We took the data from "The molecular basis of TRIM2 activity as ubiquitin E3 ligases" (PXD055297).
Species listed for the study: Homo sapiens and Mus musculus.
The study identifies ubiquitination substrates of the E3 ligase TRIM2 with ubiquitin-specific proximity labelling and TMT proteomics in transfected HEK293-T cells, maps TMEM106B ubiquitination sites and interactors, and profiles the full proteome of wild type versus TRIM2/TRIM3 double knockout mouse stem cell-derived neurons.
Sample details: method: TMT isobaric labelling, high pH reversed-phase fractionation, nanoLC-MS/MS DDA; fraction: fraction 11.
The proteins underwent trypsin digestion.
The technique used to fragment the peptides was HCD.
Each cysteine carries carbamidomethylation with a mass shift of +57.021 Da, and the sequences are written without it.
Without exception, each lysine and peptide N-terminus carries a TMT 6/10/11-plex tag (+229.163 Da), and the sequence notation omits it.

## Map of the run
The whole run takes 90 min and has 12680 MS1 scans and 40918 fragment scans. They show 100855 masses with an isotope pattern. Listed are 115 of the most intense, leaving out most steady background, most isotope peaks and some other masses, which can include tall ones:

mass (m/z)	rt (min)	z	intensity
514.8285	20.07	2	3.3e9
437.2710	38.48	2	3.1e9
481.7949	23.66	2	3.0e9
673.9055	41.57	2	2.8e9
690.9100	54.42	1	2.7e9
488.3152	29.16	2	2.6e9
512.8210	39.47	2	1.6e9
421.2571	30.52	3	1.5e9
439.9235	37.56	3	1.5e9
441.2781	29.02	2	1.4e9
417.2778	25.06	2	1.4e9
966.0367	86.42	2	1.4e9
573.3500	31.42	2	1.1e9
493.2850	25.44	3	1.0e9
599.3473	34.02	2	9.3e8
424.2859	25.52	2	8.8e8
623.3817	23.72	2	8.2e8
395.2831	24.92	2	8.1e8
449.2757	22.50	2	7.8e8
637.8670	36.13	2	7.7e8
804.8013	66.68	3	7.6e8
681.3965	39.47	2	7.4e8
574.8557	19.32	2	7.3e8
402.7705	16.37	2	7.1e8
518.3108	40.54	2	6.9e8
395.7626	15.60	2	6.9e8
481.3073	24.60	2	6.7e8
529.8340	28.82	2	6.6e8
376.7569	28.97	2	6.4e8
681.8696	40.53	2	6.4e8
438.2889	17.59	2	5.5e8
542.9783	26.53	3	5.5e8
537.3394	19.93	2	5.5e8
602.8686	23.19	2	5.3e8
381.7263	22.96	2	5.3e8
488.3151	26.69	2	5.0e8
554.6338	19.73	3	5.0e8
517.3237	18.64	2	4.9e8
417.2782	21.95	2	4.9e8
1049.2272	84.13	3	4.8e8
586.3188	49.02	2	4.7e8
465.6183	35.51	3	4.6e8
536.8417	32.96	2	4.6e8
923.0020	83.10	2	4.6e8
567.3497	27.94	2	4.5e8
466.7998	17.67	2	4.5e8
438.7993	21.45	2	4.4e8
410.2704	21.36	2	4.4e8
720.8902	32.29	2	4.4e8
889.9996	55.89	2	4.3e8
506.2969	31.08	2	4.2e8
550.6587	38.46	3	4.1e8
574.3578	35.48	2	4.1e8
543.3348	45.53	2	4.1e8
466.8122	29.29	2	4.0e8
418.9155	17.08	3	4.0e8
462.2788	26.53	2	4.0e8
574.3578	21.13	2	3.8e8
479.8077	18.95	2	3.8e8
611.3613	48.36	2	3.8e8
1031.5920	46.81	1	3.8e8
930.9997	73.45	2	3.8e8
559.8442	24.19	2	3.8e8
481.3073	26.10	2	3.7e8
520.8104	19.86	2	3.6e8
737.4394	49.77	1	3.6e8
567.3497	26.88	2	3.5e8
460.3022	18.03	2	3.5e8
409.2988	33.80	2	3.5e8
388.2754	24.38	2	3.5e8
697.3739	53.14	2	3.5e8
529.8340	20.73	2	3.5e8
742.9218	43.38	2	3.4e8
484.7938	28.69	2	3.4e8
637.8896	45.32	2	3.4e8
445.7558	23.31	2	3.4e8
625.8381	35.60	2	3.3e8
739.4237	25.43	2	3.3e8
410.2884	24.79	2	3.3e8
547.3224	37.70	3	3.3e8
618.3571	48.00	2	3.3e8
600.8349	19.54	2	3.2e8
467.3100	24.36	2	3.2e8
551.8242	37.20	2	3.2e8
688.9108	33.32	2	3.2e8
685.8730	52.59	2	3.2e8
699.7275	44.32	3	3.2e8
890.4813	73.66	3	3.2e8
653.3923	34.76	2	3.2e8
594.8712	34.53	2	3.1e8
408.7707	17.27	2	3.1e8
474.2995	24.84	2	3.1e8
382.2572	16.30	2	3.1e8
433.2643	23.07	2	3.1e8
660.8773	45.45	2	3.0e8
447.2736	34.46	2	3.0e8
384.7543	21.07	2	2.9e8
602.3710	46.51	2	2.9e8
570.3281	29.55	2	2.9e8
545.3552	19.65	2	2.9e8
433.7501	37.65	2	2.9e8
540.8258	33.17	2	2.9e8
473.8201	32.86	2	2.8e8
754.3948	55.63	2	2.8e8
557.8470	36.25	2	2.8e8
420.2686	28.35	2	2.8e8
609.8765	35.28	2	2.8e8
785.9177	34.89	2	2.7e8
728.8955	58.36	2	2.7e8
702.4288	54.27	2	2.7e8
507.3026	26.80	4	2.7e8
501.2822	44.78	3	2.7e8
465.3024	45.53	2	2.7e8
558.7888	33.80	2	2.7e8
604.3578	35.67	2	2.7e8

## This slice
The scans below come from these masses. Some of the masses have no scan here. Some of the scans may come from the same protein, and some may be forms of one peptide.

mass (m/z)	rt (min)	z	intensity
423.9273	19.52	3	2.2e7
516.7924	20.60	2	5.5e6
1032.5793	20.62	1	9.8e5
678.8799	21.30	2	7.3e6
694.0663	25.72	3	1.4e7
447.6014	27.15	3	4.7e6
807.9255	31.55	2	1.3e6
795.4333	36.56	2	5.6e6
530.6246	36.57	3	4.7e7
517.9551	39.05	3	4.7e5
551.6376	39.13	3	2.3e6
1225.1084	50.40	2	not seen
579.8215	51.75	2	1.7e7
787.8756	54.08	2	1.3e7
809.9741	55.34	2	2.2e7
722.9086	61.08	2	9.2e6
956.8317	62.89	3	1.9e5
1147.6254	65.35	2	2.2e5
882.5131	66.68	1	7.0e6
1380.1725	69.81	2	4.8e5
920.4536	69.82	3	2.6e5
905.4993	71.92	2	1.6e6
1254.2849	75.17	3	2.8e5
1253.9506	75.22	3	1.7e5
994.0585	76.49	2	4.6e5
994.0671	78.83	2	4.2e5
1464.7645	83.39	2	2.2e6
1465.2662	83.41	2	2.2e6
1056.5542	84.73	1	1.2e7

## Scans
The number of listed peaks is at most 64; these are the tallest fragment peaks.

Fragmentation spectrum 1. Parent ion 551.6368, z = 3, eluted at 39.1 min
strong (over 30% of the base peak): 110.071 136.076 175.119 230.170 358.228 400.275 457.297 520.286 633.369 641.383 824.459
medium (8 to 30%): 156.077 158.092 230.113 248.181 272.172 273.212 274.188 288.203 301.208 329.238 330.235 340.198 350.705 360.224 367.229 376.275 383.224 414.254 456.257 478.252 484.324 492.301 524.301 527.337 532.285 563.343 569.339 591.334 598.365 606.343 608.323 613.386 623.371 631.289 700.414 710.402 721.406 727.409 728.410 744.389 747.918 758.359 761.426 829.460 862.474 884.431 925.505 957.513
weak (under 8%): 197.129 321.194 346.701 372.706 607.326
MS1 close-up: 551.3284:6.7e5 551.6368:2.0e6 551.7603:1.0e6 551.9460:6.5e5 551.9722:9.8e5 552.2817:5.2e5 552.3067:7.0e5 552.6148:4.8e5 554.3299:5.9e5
What it could be:
1. TM[Oxidation]IHTPENPVIR [high]
Interpreted peaks:
110.07	imm(H)
158.09	y1-NH3
175.12	y1
230.17	intact tag
288.20	y2
414.25	b2-CH4SO
478.25	b2
484.32	y4
527.34	b3-CH4SO
563.34	a3
591.33	b3
598.37	y5
727.41	y6
824.46	y7
925.51	y8

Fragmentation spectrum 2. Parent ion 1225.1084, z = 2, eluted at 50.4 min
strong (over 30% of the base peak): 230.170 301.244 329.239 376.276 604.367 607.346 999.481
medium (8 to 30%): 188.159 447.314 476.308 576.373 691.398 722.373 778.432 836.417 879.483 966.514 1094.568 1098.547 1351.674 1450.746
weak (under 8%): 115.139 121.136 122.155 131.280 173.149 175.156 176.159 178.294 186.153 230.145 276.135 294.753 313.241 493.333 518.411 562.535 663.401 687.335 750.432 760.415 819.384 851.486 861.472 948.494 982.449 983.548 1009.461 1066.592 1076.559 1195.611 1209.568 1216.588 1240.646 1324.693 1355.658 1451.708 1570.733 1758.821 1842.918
What it could be:
1. VFQSSTSQEQVYNDCAK [high]
Interpreted peaks:
230.17	intact tag
276.14	FQ internal
301.24	a1
329.24	b1
376.28	y1
447.31	y2
476.31	b2
576.37	a3
604.37	b3
607.35	y3
663.40	a4
691.40	b4
722.37	y4
750.43	a5
760.42	b5-H2O
778.43	b5
819.38	y5-NH3
836.42	y5
851.49	a6
861.47	b6-H2O
879.48	b6
948.49	b7-H2O
966.51	b7
982.45	y6-NH3
999.48	y6
1076.56	b8-H2O
1094.57	b8
1098.55	y7
1209.57	y8-NH3
1216.59	parent-NH3^2+
1351.67	b10
1355.66	y9
1450.75	b11
1570.73	y11
1758.82	y13

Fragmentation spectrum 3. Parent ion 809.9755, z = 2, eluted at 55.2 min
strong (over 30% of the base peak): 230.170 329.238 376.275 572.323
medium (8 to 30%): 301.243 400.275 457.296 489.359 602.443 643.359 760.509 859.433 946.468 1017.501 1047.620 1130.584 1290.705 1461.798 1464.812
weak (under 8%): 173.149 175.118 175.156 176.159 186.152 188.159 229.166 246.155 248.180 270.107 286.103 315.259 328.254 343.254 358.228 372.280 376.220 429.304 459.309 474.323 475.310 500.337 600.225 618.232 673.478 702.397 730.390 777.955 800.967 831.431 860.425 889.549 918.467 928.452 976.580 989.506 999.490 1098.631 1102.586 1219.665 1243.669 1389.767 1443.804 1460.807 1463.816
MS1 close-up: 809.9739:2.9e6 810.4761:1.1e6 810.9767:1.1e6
What it could be:
1. VAGDASESALLK [high]
Interpreted peaks:
230.17	intact tag
301.24	a1
329.24	b1
372.28	a2
376.28	y1
400.28	b2
429.30	a3
457.30	b3
489.36	y2
572.32	b4
602.44	y3
643.36	b5
673.48	y4
702.40	a6
730.39	b6
760.51	y5
800.97	parent-H2O^2+
859.43	b7
889.55	y6
918.47	a8
928.45	b8-H2O
946.47	b8
976.58	y7
989.51	a9
999.49	b9-H2O
1017.50	b9
1047.62	y8
1102.59	a10
1130.58	b10
1219.67	y10
1243.67	b11
1290.71	y11

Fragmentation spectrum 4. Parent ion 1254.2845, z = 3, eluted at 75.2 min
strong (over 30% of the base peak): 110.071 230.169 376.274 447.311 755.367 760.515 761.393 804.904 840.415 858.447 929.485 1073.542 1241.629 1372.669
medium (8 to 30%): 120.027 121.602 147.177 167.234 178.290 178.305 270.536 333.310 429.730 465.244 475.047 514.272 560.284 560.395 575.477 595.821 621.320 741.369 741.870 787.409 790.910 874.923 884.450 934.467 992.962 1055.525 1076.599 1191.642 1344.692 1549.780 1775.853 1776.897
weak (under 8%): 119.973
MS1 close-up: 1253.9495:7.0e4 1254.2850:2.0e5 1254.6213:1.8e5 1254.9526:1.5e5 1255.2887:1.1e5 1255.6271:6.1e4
What it could be:
1. TNDGGLAAGSPAMHVASFAPEPCTDNSDSLIAK picked at isotope +1 [high]
Interpreted peaks:
110.07	imm(H)
230.17	intact tag
376.27	y1
447.31	y2
560.28	b3
560.40	y3
755.37	b14^2+
760.52	y5
787.41	b6
804.90	b15^2+
840.42	b16^2+
858.45	b7
874.92	b17-H2O^2+
929.49	b8
1055.53	b10-H2O
1073.54	b10
1076.60	y8
1191.64	y9
1241.63	b12
1372.67	b13
1549.78	y12
1775.85	y14

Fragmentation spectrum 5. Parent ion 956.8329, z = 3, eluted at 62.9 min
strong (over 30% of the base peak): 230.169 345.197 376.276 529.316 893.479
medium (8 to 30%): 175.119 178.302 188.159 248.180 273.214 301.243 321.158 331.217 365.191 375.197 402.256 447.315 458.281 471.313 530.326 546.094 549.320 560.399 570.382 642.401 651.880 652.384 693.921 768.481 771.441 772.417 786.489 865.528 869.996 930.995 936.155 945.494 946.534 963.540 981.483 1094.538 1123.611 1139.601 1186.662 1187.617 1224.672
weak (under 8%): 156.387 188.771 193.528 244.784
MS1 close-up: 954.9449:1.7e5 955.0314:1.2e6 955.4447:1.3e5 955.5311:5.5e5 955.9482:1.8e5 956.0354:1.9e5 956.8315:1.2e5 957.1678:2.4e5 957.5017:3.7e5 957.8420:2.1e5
What it could be:
1. DIAITSDKPAAAVGM[Oxidation]AGSFTDAER [fairly high]
Interpreted peaks:
175.12	y1
230.17	intact tag
345.20	b1
375.20	y3
458.28	b2
529.32	b3
642.40	b4
651.88	b8^2+
652.38	b8^2+ iso1
771.44	b11^2+
945.49	b7
1139.60	b19^2+

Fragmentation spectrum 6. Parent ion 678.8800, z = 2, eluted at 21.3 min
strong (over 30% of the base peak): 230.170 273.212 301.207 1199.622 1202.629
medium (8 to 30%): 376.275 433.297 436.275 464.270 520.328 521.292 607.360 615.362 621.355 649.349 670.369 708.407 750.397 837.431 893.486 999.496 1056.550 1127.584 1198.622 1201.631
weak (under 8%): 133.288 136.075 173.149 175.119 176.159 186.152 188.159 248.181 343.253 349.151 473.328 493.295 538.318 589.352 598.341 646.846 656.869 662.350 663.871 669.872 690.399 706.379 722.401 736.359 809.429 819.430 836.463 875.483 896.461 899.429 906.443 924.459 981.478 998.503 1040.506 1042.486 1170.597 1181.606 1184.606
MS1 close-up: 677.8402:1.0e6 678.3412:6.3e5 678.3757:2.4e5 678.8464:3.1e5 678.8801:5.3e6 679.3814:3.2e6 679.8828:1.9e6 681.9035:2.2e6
What it could be:
1. AYGQTSSGK [high]
Interpreted peaks:
136.08	imm(Y)
230.17	intact tag
273.21	a1
301.21	b1
349.15	YGQ internal
376.28	y1
433.30	y2
436.28	a2
464.27	b2
493.30	a3
520.33	y3
521.29	b3
589.35	y4-H2O
607.36	y4
621.36	a4
649.35	b4
669.87	parent-H2O^2+
670.37	parent-NH3^2+
690.40	y5-H2O
708.41	y5
722.40	a5
750.40	b5
809.43	a6
836.46	y6
837.43	b6
875.48	y7-H2O
893.49	y7
896.46	a7
906.44	b7-H2O
924.46	b7
981.48	b8
1056.55	y8

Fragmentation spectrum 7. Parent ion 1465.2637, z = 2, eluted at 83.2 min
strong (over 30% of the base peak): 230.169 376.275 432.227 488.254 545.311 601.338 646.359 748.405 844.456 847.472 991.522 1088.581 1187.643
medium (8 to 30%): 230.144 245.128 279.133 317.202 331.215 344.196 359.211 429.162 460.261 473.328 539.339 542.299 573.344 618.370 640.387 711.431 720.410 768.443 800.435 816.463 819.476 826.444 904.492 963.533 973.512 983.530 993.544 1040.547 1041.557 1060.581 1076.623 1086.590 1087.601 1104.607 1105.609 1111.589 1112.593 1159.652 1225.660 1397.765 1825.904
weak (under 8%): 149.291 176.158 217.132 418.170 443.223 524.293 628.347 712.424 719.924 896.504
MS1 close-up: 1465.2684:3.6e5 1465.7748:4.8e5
What it could be:
1. EELFVGSLPSEDTALAGSQGATYK picked at isotope +1 [high]
Interpreted peaks:
230.17	intact tag
331.22	a1
359.21	b1
376.28	y1
429.16	PSED internal
460.26	a2
488.25	b2
539.34	y2
573.34	a3
601.34	b3
640.39	y3
711.43	y4
720.41	a4
748.41	b4
768.44	y5
819.48	a5
847.47	b5
896.50	y6
904.49	b6
963.53	a7
973.51	b7-H2O
983.53	y7
991.52	b7
1040.55	y8
1041.56	y8 iso1
1086.59	b8-H2O
1087.60	b8-H2O iso1
1104.61	b8
1105.61	b8 iso1
1111.59	y9
1112.59	y9 iso1

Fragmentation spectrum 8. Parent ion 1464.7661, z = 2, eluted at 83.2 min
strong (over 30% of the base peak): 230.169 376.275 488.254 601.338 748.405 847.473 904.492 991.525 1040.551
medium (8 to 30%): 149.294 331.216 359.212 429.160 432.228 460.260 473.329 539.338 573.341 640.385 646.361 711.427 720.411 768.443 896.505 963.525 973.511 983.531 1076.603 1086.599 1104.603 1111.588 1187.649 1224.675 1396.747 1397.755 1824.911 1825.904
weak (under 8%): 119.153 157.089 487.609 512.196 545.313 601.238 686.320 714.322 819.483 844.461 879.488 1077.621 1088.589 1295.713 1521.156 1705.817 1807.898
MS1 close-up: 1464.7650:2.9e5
What it could be:
1. EELFVGSLPSEDTALAGSQGATYK [high]
Interpreted peaks:
230.17	intact tag
331.22	a1
359.21	b1
376.28	y1
429.16	PSED internal
460.26	a2
488.25	b2
539.34	y2
573.34	a3
601.34	b3
640.39	y3
711.43	y4
720.41	a4
748.41	b4
768.44	y5
819.48	a5
847.47	b5
896.51	y6
904.49	b6
973.51	b7-H2O
983.53	y7
991.53	b7
1040.55	y8
1086.60	b8-H2O
1104.60	b8
1111.59	y9
1224.68	y10
1295.71	y11
1396.75	y12
1397.76	y12 iso1
1807.90	y16-NH3
1824.91	y16
1825.90	y16 iso1

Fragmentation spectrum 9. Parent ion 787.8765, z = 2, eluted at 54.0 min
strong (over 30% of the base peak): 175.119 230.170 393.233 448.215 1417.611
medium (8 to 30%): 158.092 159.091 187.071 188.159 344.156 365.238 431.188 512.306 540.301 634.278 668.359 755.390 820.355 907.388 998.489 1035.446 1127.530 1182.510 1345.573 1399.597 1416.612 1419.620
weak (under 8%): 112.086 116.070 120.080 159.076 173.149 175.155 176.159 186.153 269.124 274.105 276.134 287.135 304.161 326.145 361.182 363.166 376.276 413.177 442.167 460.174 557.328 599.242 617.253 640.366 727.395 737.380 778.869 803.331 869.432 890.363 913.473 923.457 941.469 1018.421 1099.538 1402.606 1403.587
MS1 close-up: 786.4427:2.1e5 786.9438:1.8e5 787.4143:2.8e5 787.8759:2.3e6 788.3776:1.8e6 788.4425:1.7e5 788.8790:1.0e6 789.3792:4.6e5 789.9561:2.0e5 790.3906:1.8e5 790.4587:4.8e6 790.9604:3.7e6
What it could be:
1. YFQSWGESGER [high]
Interpreted peaks:
112.09	imm(R-NH3)
120.08	imm(F)
158.09	y1-NH3
159.08	GE-CO internal
159.09	imm(W)
175.12	y1
187.07	GE internal
230.17	intact tag
274.11	GES internal
276.13	FQ internal
287.14	y2-NH3
304.16	y2
344.16	y3-NH3
361.18	y3
363.17	FQS internal
365.24	a1
393.23	b1
431.19	y4-NH3
448.22	y4
512.31	a2
540.30	b2
617.25	y6-NH3
634.28	y6
640.37	a3
668.36	b3
727.40	a4
737.38	b4-H2O
755.39	b4
778.87	parent-H2O^2+
803.33	y7-NH3
820.36	y7
890.36	y8-NH3
907.39	y8
913.47	a5
923.46	b5-H2O
941.47	b5
998.49	b6
1018.42	y9-NH3
1035.45	y9
1099.54	a7
1127.53	b7
1182.51	y10

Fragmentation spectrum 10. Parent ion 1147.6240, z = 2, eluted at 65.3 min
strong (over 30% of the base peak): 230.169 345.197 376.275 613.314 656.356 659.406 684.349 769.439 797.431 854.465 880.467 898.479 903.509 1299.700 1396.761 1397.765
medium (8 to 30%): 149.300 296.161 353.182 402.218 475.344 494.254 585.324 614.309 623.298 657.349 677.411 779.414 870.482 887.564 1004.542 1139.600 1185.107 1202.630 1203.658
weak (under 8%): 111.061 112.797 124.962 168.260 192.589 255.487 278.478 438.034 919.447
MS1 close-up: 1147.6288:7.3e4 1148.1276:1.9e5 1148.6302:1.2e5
What it could be:
1. DGPNALTPPPTTPEW[Oxidation]VK [medium]
Interpreted peaks:
230.17	intact tag
296.16	TPP internal
345.20	b1
376.28	y1
402.22	b2
475.34	y2
613.31	b4
623.30	PPTTPE internal
656.36	a5
659.41	y3-H2O
677.41	y3
684.35	b5
769.44	a6
779.41	b6-H2O
797.43	b6
870.48	a7
880.47	b7-H2O
898.48	b7
903.51	y5
1004.54	y6
1299.70	y9
1396.76	y10

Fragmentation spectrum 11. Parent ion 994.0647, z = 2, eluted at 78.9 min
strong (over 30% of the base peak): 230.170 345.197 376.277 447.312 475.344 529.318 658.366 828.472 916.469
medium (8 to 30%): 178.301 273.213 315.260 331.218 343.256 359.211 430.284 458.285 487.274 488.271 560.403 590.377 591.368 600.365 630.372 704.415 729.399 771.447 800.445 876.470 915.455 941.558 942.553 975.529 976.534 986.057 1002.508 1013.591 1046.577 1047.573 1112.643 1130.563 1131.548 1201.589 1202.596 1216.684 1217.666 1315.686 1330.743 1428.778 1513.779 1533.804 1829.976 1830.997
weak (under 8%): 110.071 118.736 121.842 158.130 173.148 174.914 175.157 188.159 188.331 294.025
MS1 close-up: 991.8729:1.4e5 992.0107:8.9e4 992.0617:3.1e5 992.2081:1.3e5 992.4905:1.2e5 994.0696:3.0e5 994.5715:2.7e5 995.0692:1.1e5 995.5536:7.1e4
What it could be:
1. DLAEIGIAVGN[Deamidated]NDVK [medium]
2. DLAEIGIAVGNN[Deamidated]DVK [very low]
Interpreted peaks, taking the likeliest candidate:
230.17	intact tag
345.20	b1
376.28	y1
430.28	a2
458.29	b2
475.34	y2
488.27	y7^2+
529.32	b3
590.38	y3
630.37	a4
658.37	b4
704.42	y4
771.45	b5
828.47	b6
876.47	y6
941.56	b7
975.53	y7
976.53	y7 iso1
1046.58	y8
1216.68	y10

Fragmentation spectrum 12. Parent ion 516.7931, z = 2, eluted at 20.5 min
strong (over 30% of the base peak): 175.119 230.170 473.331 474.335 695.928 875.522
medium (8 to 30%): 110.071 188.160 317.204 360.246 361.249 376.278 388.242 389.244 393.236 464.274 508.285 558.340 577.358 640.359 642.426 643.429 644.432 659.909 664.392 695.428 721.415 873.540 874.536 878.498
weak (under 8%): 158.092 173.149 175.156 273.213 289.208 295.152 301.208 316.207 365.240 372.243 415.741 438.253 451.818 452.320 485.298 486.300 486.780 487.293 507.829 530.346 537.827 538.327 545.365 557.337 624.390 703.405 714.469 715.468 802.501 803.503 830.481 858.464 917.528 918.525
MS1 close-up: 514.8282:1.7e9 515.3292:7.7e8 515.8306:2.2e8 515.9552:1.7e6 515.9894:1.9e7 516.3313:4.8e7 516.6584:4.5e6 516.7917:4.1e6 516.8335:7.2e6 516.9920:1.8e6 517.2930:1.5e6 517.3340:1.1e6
What it could be:
1. YALSGHR [high]
Interpreted peaks:
110.07	imm(H)
158.09	y1-NH3
175.12	y1
230.17	intact tag
295.15	y2-NH3
365.24	a1
393.24	b1
464.27	b2
508.29	parent-NH3^2+
577.36	b3
640.36	y6
664.39	b4
703.41	b5-H2O
721.42	b5
830.48	a6
858.46	b6

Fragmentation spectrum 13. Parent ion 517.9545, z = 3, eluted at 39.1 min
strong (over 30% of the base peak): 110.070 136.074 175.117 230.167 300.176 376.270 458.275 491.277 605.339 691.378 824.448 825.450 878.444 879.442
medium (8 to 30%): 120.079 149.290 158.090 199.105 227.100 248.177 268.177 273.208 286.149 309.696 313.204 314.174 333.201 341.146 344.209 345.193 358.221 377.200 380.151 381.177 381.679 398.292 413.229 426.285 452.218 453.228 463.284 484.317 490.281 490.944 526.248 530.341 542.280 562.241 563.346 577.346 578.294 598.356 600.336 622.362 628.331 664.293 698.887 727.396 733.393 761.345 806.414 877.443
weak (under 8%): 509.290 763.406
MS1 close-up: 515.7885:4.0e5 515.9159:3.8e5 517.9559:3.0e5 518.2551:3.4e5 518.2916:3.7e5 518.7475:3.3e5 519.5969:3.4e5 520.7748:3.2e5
Against scan 1, this peptide measures about 101.05 Da lighter. The peaks in common include scan 1's y1, y4, y5, y6 and y7. Moved by the same mass: that scan's b2 to 377.20 (b1 here), b3 to 490.28 (b2 here).
What it could be:
1. M[Oxidation]IHTPENPVIR [high]
Interpreted peaks:
110.07	imm(H)
158.09	y1-NH3
175.12	y1
230.17	intact tag
314.17	b3^2+
377.20	b1
413.23	b5^2+
426.29	b2-CH4SO
484.32	y4
490.28	b2
526.25	b7-NH3^2+
563.35	b3-CH4SO
598.36	y5
727.40	y6
824.45	y7
825.45	b5

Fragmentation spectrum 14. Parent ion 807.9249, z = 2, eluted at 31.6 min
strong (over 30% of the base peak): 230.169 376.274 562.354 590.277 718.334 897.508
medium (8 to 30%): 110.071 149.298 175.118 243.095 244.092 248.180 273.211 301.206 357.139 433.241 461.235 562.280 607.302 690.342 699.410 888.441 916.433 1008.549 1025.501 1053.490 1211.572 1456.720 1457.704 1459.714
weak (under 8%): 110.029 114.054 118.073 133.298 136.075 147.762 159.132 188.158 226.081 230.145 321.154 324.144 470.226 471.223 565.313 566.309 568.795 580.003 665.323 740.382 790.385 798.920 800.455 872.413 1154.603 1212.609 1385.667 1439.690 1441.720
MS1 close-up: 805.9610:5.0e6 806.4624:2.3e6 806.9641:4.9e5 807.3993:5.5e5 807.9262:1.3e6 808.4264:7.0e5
What it could be:
1. ACEQPTHWK [high]
Interpreted peaks:
110.07	imm(H)
230.17	intact tag
273.21	a1
301.21	b1
324.14	HW internal
376.27	y1
433.24	a2
461.24	b2
562.28	a3
562.35	y2
590.28	b3
690.34	a4
699.41	y3
718.33	b4
798.92	parent-H2O^2+
800.46	y4
888.44	a6
897.51	y5
916.43	b6
1025.50	a7
1053.49	b7
1154.60	y7

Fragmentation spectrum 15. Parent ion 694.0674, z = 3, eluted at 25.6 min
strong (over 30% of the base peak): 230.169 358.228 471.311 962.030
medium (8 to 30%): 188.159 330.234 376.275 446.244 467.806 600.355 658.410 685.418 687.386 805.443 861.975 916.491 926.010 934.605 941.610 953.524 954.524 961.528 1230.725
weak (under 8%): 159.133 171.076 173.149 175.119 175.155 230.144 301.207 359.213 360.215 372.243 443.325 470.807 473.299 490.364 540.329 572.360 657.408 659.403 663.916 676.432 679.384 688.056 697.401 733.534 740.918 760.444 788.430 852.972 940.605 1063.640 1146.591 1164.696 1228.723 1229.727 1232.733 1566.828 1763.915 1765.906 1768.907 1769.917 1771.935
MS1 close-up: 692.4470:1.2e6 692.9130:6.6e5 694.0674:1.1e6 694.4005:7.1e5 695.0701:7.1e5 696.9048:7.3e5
What it could be:
1. QLESTQTESNKK [high]
Interpreted peaks:
230.17	intact tag
330.23	a1
358.23	b1
376.28	y1
467.81	y4^2+
471.31	b2
572.36	a3
600.36	b3
687.39	b4
688.06	parent-H2O^3+
697.40	y8^2+
733.53	y2
740.92	y9^2+
760.44	a5
788.43	b5
805.44	y10^2+
861.98	y11^2+
916.49	b6
934.61	y4
1063.64	y5
1146.59	b8
1164.70	y6

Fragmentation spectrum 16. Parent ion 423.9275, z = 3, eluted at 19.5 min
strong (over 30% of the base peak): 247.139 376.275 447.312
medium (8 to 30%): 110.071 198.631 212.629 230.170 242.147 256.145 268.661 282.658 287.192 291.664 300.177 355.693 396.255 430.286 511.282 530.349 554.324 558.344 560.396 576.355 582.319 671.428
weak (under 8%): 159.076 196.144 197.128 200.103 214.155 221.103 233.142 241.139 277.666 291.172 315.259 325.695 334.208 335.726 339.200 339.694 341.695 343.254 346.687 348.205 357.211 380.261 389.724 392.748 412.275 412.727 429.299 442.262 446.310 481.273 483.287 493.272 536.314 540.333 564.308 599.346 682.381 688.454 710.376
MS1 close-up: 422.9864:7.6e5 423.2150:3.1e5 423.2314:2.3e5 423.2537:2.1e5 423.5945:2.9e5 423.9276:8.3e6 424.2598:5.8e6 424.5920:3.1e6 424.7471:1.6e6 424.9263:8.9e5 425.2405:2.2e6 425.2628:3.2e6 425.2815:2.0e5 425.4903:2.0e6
What it could be:
1. GHSAQIAK [high]
Interpreted peaks:
110.07	imm(H)
159.08	SA internal
200.10	AQ internal
212.63	b2^2+
214.16	QI-CO internal
230.17	intact tag
242.15	QI internal
247.14	b3-H2O^2+
256.15	b3^2+
282.66	b4-H2O^2+
287.19	b1
291.66	b4^2+
346.69	b5-H2O^2+
355.69	b5^2+
376.28	y1
396.26	a2
429.30	y2-H2O
430.29	y2-NH3
447.31	y2
483.29	a3
493.27	b3-H2O
511.28	b3
554.32	a4
560.40	y3
564.31	b4-H2O
582.32	b4
671.43	y4-NH3
682.38	a5
688.45	y4
710.38	b5

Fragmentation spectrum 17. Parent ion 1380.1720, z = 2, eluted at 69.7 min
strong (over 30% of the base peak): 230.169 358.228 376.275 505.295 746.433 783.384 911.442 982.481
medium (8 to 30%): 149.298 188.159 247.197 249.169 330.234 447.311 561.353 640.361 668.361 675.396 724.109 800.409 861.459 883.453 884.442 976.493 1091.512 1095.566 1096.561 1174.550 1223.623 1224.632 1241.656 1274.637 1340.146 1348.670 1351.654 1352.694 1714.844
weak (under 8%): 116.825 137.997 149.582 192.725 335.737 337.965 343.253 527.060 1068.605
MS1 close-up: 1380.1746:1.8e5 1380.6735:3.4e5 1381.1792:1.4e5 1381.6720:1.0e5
What it could be:
1. QFYDQALQQAVM[Oxidation]DDDANNAK [high]
Interpreted peaks:
230.17	intact tag
330.23	a1
358.23	b1
376.28	y1
447.31	y2
505.30	b2
561.35	y3
640.36	a3
668.36	b3
675.40	y4
746.43	y5
783.38	b4
861.46	y6
883.45	a5
911.44	b5
976.49	y7
982.48	b6
1091.51	y8
1095.57	b7
1096.56	b7 iso1
1174.55	y9-CH4SO
1223.62	b8
1224.63	b8 iso1

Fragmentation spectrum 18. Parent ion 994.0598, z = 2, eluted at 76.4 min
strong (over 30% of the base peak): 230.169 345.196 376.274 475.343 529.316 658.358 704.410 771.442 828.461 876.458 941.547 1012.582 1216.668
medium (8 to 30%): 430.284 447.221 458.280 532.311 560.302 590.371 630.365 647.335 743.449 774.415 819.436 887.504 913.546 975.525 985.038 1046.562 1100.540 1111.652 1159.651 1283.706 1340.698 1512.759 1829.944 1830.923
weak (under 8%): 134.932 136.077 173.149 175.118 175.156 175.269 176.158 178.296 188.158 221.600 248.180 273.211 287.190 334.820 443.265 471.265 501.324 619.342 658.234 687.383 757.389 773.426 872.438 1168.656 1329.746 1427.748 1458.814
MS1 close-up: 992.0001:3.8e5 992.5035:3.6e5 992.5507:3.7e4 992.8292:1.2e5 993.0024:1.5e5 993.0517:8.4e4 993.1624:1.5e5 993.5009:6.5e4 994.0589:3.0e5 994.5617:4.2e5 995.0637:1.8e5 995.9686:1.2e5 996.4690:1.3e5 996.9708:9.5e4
What it could be:
1. DLAEIGIAVGN[Deamidated]NDVK [high]
Interpreted peaks:
230.17	intact tag
345.20	b1
376.27	y1
430.28	a2
458.28	b2
475.34	y2
501.32	a3
529.32	b3
590.37	y3
630.37	a4
658.36	b4
687.38	y4-NH3
704.41	y4
743.45	a5
771.44	b5
819.44	y5
828.46	b6
876.46	y6
913.55	a7
941.55	b7
975.53	y7
1012.58	b8
1046.56	y8
1111.65	b9
1159.65	y9
1216.67	y10
1283.71	b11
1329.75	y11
1512.76	b13

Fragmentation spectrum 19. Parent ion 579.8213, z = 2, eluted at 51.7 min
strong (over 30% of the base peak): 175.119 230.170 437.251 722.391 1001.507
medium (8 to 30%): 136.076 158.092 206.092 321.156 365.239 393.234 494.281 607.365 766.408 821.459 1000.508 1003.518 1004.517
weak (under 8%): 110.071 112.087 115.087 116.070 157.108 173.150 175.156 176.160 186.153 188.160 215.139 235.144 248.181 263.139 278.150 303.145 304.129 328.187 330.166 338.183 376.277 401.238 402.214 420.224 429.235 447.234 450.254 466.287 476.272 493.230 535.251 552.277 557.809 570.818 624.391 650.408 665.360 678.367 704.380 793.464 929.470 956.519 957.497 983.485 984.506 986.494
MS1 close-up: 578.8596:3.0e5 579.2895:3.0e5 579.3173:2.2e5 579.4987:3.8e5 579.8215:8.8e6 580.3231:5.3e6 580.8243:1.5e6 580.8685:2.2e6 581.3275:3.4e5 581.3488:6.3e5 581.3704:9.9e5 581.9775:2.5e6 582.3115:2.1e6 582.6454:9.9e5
What it could be:
1. YTLDVYR [high]
Interpreted peaks:
112.09	imm(R-NH3)
136.08	imm(Y)
157.11	y1-H2O
158.09	y1-NH3
175.12	y1
215.14	TL internal
230.17	intact tag
235.14	VY-CO internal
263.14	VY internal
321.16	y2-NH3
328.19	LDV internal
330.17	TLD internal
338.18	y2
365.24	a1
393.23	b1
420.22	y3-NH3
429.24	TLDV internal
437.25	y3
466.29	a2
476.27	b2-H2O
494.28	b2
535.25	y4-NH3
552.28	y4
570.82	parent-H2O^2+
607.37	b3
665.36	y5
704.38	b4-H2O
722.39	b4
766.41	y6
793.46	a5
821.46	b5

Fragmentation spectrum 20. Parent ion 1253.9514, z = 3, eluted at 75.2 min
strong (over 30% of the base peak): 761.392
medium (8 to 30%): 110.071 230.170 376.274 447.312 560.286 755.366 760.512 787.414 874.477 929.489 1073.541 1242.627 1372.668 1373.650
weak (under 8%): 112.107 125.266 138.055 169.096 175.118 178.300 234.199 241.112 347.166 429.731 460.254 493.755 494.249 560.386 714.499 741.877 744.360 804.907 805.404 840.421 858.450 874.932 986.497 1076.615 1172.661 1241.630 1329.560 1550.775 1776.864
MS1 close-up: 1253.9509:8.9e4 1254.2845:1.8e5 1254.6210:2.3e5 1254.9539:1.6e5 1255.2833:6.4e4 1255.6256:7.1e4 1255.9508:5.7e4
What it could be:
1. TNDGGLAAGSPAMHVASFAPEPCTDNSDSLIAK [high]
Interpreted peaks:
110.07	imm(H)
169.10	PA internal
230.17	intact tag
376.27	y1
447.31	y2
560.29	b3
755.37	b14^2+
760.51	y5
787.41	b6
804.91	b15^2+
805.40	b15^2+ iso1
840.42	b16^2+
858.45	b7
874.93	b17-H2O^2+
929.49	b8
1073.54	b10
1076.62	y8
1241.63	b12
1242.63	b12 iso1
1372.67	b13

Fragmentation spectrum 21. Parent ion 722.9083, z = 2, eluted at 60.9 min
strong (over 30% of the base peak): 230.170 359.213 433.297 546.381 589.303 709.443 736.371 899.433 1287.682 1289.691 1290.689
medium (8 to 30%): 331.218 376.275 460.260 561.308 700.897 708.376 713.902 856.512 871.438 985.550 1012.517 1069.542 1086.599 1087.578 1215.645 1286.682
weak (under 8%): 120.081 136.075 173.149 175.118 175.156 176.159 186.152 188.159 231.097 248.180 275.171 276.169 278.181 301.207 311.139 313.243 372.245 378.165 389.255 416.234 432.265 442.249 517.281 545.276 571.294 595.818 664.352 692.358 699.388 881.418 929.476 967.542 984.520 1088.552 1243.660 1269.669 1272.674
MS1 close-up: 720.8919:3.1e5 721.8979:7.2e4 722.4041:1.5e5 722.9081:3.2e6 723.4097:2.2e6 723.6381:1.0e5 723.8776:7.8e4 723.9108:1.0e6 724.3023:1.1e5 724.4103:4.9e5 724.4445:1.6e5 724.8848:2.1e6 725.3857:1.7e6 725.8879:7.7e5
What it could be:
1. ETEFYLGK [high]
Interpreted peaks:
120.08	imm(F)
136.08	imm(Y)
230.17	intact tag
231.10	TE internal
311.14	FY internal
331.22	a1
359.21	b1
376.28	y1
378.17	TEF internal
432.27	a2
433.30	y2
442.25	b2-H2O
460.26	b2
546.38	y3
561.31	a3
571.29	b3-H2O
589.30	b3
708.38	a4
709.44	y4
713.90	parent-H2O^2+
736.37	b4
856.51	y5
871.44	a5
881.42	b5-H2O
899.43	b5
967.54	y6-H2O
984.52	a6
985.55	y6
1012.52	b6
1069.54	b7
1086.60	y7

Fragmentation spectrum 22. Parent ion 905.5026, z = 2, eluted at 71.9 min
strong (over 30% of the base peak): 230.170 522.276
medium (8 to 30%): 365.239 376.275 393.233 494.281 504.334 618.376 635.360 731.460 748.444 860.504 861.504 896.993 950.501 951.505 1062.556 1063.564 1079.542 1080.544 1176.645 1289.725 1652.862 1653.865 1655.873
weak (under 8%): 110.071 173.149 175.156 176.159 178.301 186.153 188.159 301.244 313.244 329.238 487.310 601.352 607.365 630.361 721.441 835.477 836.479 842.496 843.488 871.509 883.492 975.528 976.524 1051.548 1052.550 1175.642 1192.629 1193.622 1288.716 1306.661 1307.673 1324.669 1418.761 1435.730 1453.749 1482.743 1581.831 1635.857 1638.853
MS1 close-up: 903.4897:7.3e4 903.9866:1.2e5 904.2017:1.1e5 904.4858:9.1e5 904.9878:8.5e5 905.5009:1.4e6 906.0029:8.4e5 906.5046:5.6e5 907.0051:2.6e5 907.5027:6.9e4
What it could be:
1. YELLSDELNQK [high]
Interpreted peaks:
230.17	intact tag
365.24	a1
376.28	y1
393.23	b1
487.31	y2-NH3
494.28	a2
504.33	y2
522.28	b2
601.35	y3-NH3
607.37	a3
618.38	y3
635.36	b3
731.46	y4
748.44	b4
835.48	b5
842.50	y5-H2O
860.50	y5
896.99	parent-NH3^2+
950.50	b6
951.51	b6 iso1
975.53	y6
976.52	y6 iso1
1051.55	a7
1052.55	a7 iso1
1062.56	y7
1063.56	y7 iso1
1079.54	b7
1080.54	b7 iso1
1175.64	y8
1192.63	b8
1306.66	b9

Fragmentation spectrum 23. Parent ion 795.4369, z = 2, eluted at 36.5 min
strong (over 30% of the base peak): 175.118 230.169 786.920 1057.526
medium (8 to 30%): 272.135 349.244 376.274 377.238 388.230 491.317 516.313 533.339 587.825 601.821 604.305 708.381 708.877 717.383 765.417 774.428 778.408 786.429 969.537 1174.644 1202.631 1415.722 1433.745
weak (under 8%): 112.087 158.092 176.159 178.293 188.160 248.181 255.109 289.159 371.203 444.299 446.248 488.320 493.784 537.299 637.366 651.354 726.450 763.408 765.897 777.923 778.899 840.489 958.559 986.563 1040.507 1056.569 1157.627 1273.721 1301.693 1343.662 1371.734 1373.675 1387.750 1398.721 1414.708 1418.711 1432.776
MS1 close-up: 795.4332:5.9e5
What it could be:
1. FRPLNESEVNR [high]
Interpreted peaks:
112.09	imm(R-NH3)
158.09	y1-NH3
175.12	y1
230.17	intact tag
272.14	y2-NH3
289.16	y2
349.24	a1
371.20	y3-NH3
377.24	b1
388.23	y3
493.78	b6^2+
516.31	b2-NH3
533.34	b2
537.30	b7^2+
601.82	b8^2+
604.31	y5
651.35	b9^2+
708.38	b10^2+
708.88	b10^2+ iso1
726.45	b4-NH3
786.43	parent-H2O^2+
786.92	parent-NH3^2+
840.49	b5-NH3
958.56	a6
969.54	b6-NH3
986.56	b6
1040.51	y9-NH3
1056.57	b7-NH3
1057.53	y9
1174.64	a8
1202.63	b8
1301.69	b9
1398.72	b10-NH3

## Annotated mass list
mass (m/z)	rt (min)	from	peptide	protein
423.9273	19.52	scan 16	GHSAQIAK	Kif5b (or a close relative)
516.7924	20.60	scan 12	YALSGHR	Pafah1b1
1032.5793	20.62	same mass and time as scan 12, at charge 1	YALSGHR	Pafah1b1
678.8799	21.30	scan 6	AYGQTSSGK	Kif5b (or a close relative)
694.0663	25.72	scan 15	QLESTQTESNKK	Kif5b
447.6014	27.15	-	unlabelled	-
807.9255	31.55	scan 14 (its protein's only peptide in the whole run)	ACEQPTHWK	Pofut2 (rests on one peptide)
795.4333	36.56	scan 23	FRPLNESEVNR	Kif5b
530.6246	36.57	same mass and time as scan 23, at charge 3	FRPLNESEVNR	Kif5b
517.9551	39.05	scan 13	M[Oxidation]IHTPENPVIR	Cyp51a1
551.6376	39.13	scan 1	TM[Oxidation]IHTPENPVIR	Cyp51a1
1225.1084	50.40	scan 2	VFQSSTSQEQVYNDCAK	Kif5b
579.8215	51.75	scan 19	YTLDVYR	Yars1
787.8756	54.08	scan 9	YFQSWGESGER	Cyp51a1
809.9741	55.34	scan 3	VAGDASESALLK	Atp1a1 (or a close relative)
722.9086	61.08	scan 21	ETEFYLGK	Rpl35a
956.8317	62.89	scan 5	DIAITSDKPAAAVGM[Oxidation]AGSFTDAER	Kif5b
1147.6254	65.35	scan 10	DGPNALTPPPTTPEW[Oxidation]VK (uncertain)	Atp1a1 (or a close relative), if the peptide is right
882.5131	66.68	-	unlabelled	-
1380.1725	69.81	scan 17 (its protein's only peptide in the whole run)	QFYDQALQQAVM[Oxidation]DDDANNAK	Cd81 (rests on one peptide)
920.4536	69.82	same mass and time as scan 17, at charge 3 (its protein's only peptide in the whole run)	QFYDQALQQAVM[Oxidation]DDDANNAK	Cd81 (rests on one peptide)
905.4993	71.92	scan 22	YELLSDELNQK	Kif5b
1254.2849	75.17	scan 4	TNDGGLAAGSPAMHVASFAPEPCTDNSDSLIAK picked at isotope +1	Akap8
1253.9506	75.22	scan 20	TNDGGLAAGSPAMHVASFAPEPCTDNSDSLIAK	Akap8
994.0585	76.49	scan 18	DLAEIGIAVGN[Deamidated]NDVK	Kif5b
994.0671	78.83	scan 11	DLAEIGIAVGN[Deamidated]NDVK (site uncertain)	Kif5b
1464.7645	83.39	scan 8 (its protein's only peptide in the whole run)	EELFVGSLPSEDTALAGSQGATYK	Noc4l (rests on one peptide)
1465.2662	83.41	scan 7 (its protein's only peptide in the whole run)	EELFVGSLPSEDTALAGSQGATYK picked at isotope +1	Noc4l (rests on one peptide)
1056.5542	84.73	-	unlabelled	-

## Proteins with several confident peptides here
- Scans 1, 9 and 13: 3 peptides of Lanosterol 14-alpha demethylase (Cyp51a1, Q8K0C4). These scans cover residues 182-192 and 486-497 of its 503 residues.
- Scans 2, 5, 6, 11, 15, 16, 18, 22 and 23: 8 peptides of Kinesin-1 heavy chain (Kif5b, Q61768). These scans cover residues 15-25, 51-67, 83-91, 395-418, 516-526, 561-575, 610-621 and 915-922 of its 963 residues. 2 of the peptides could also come from a close relative.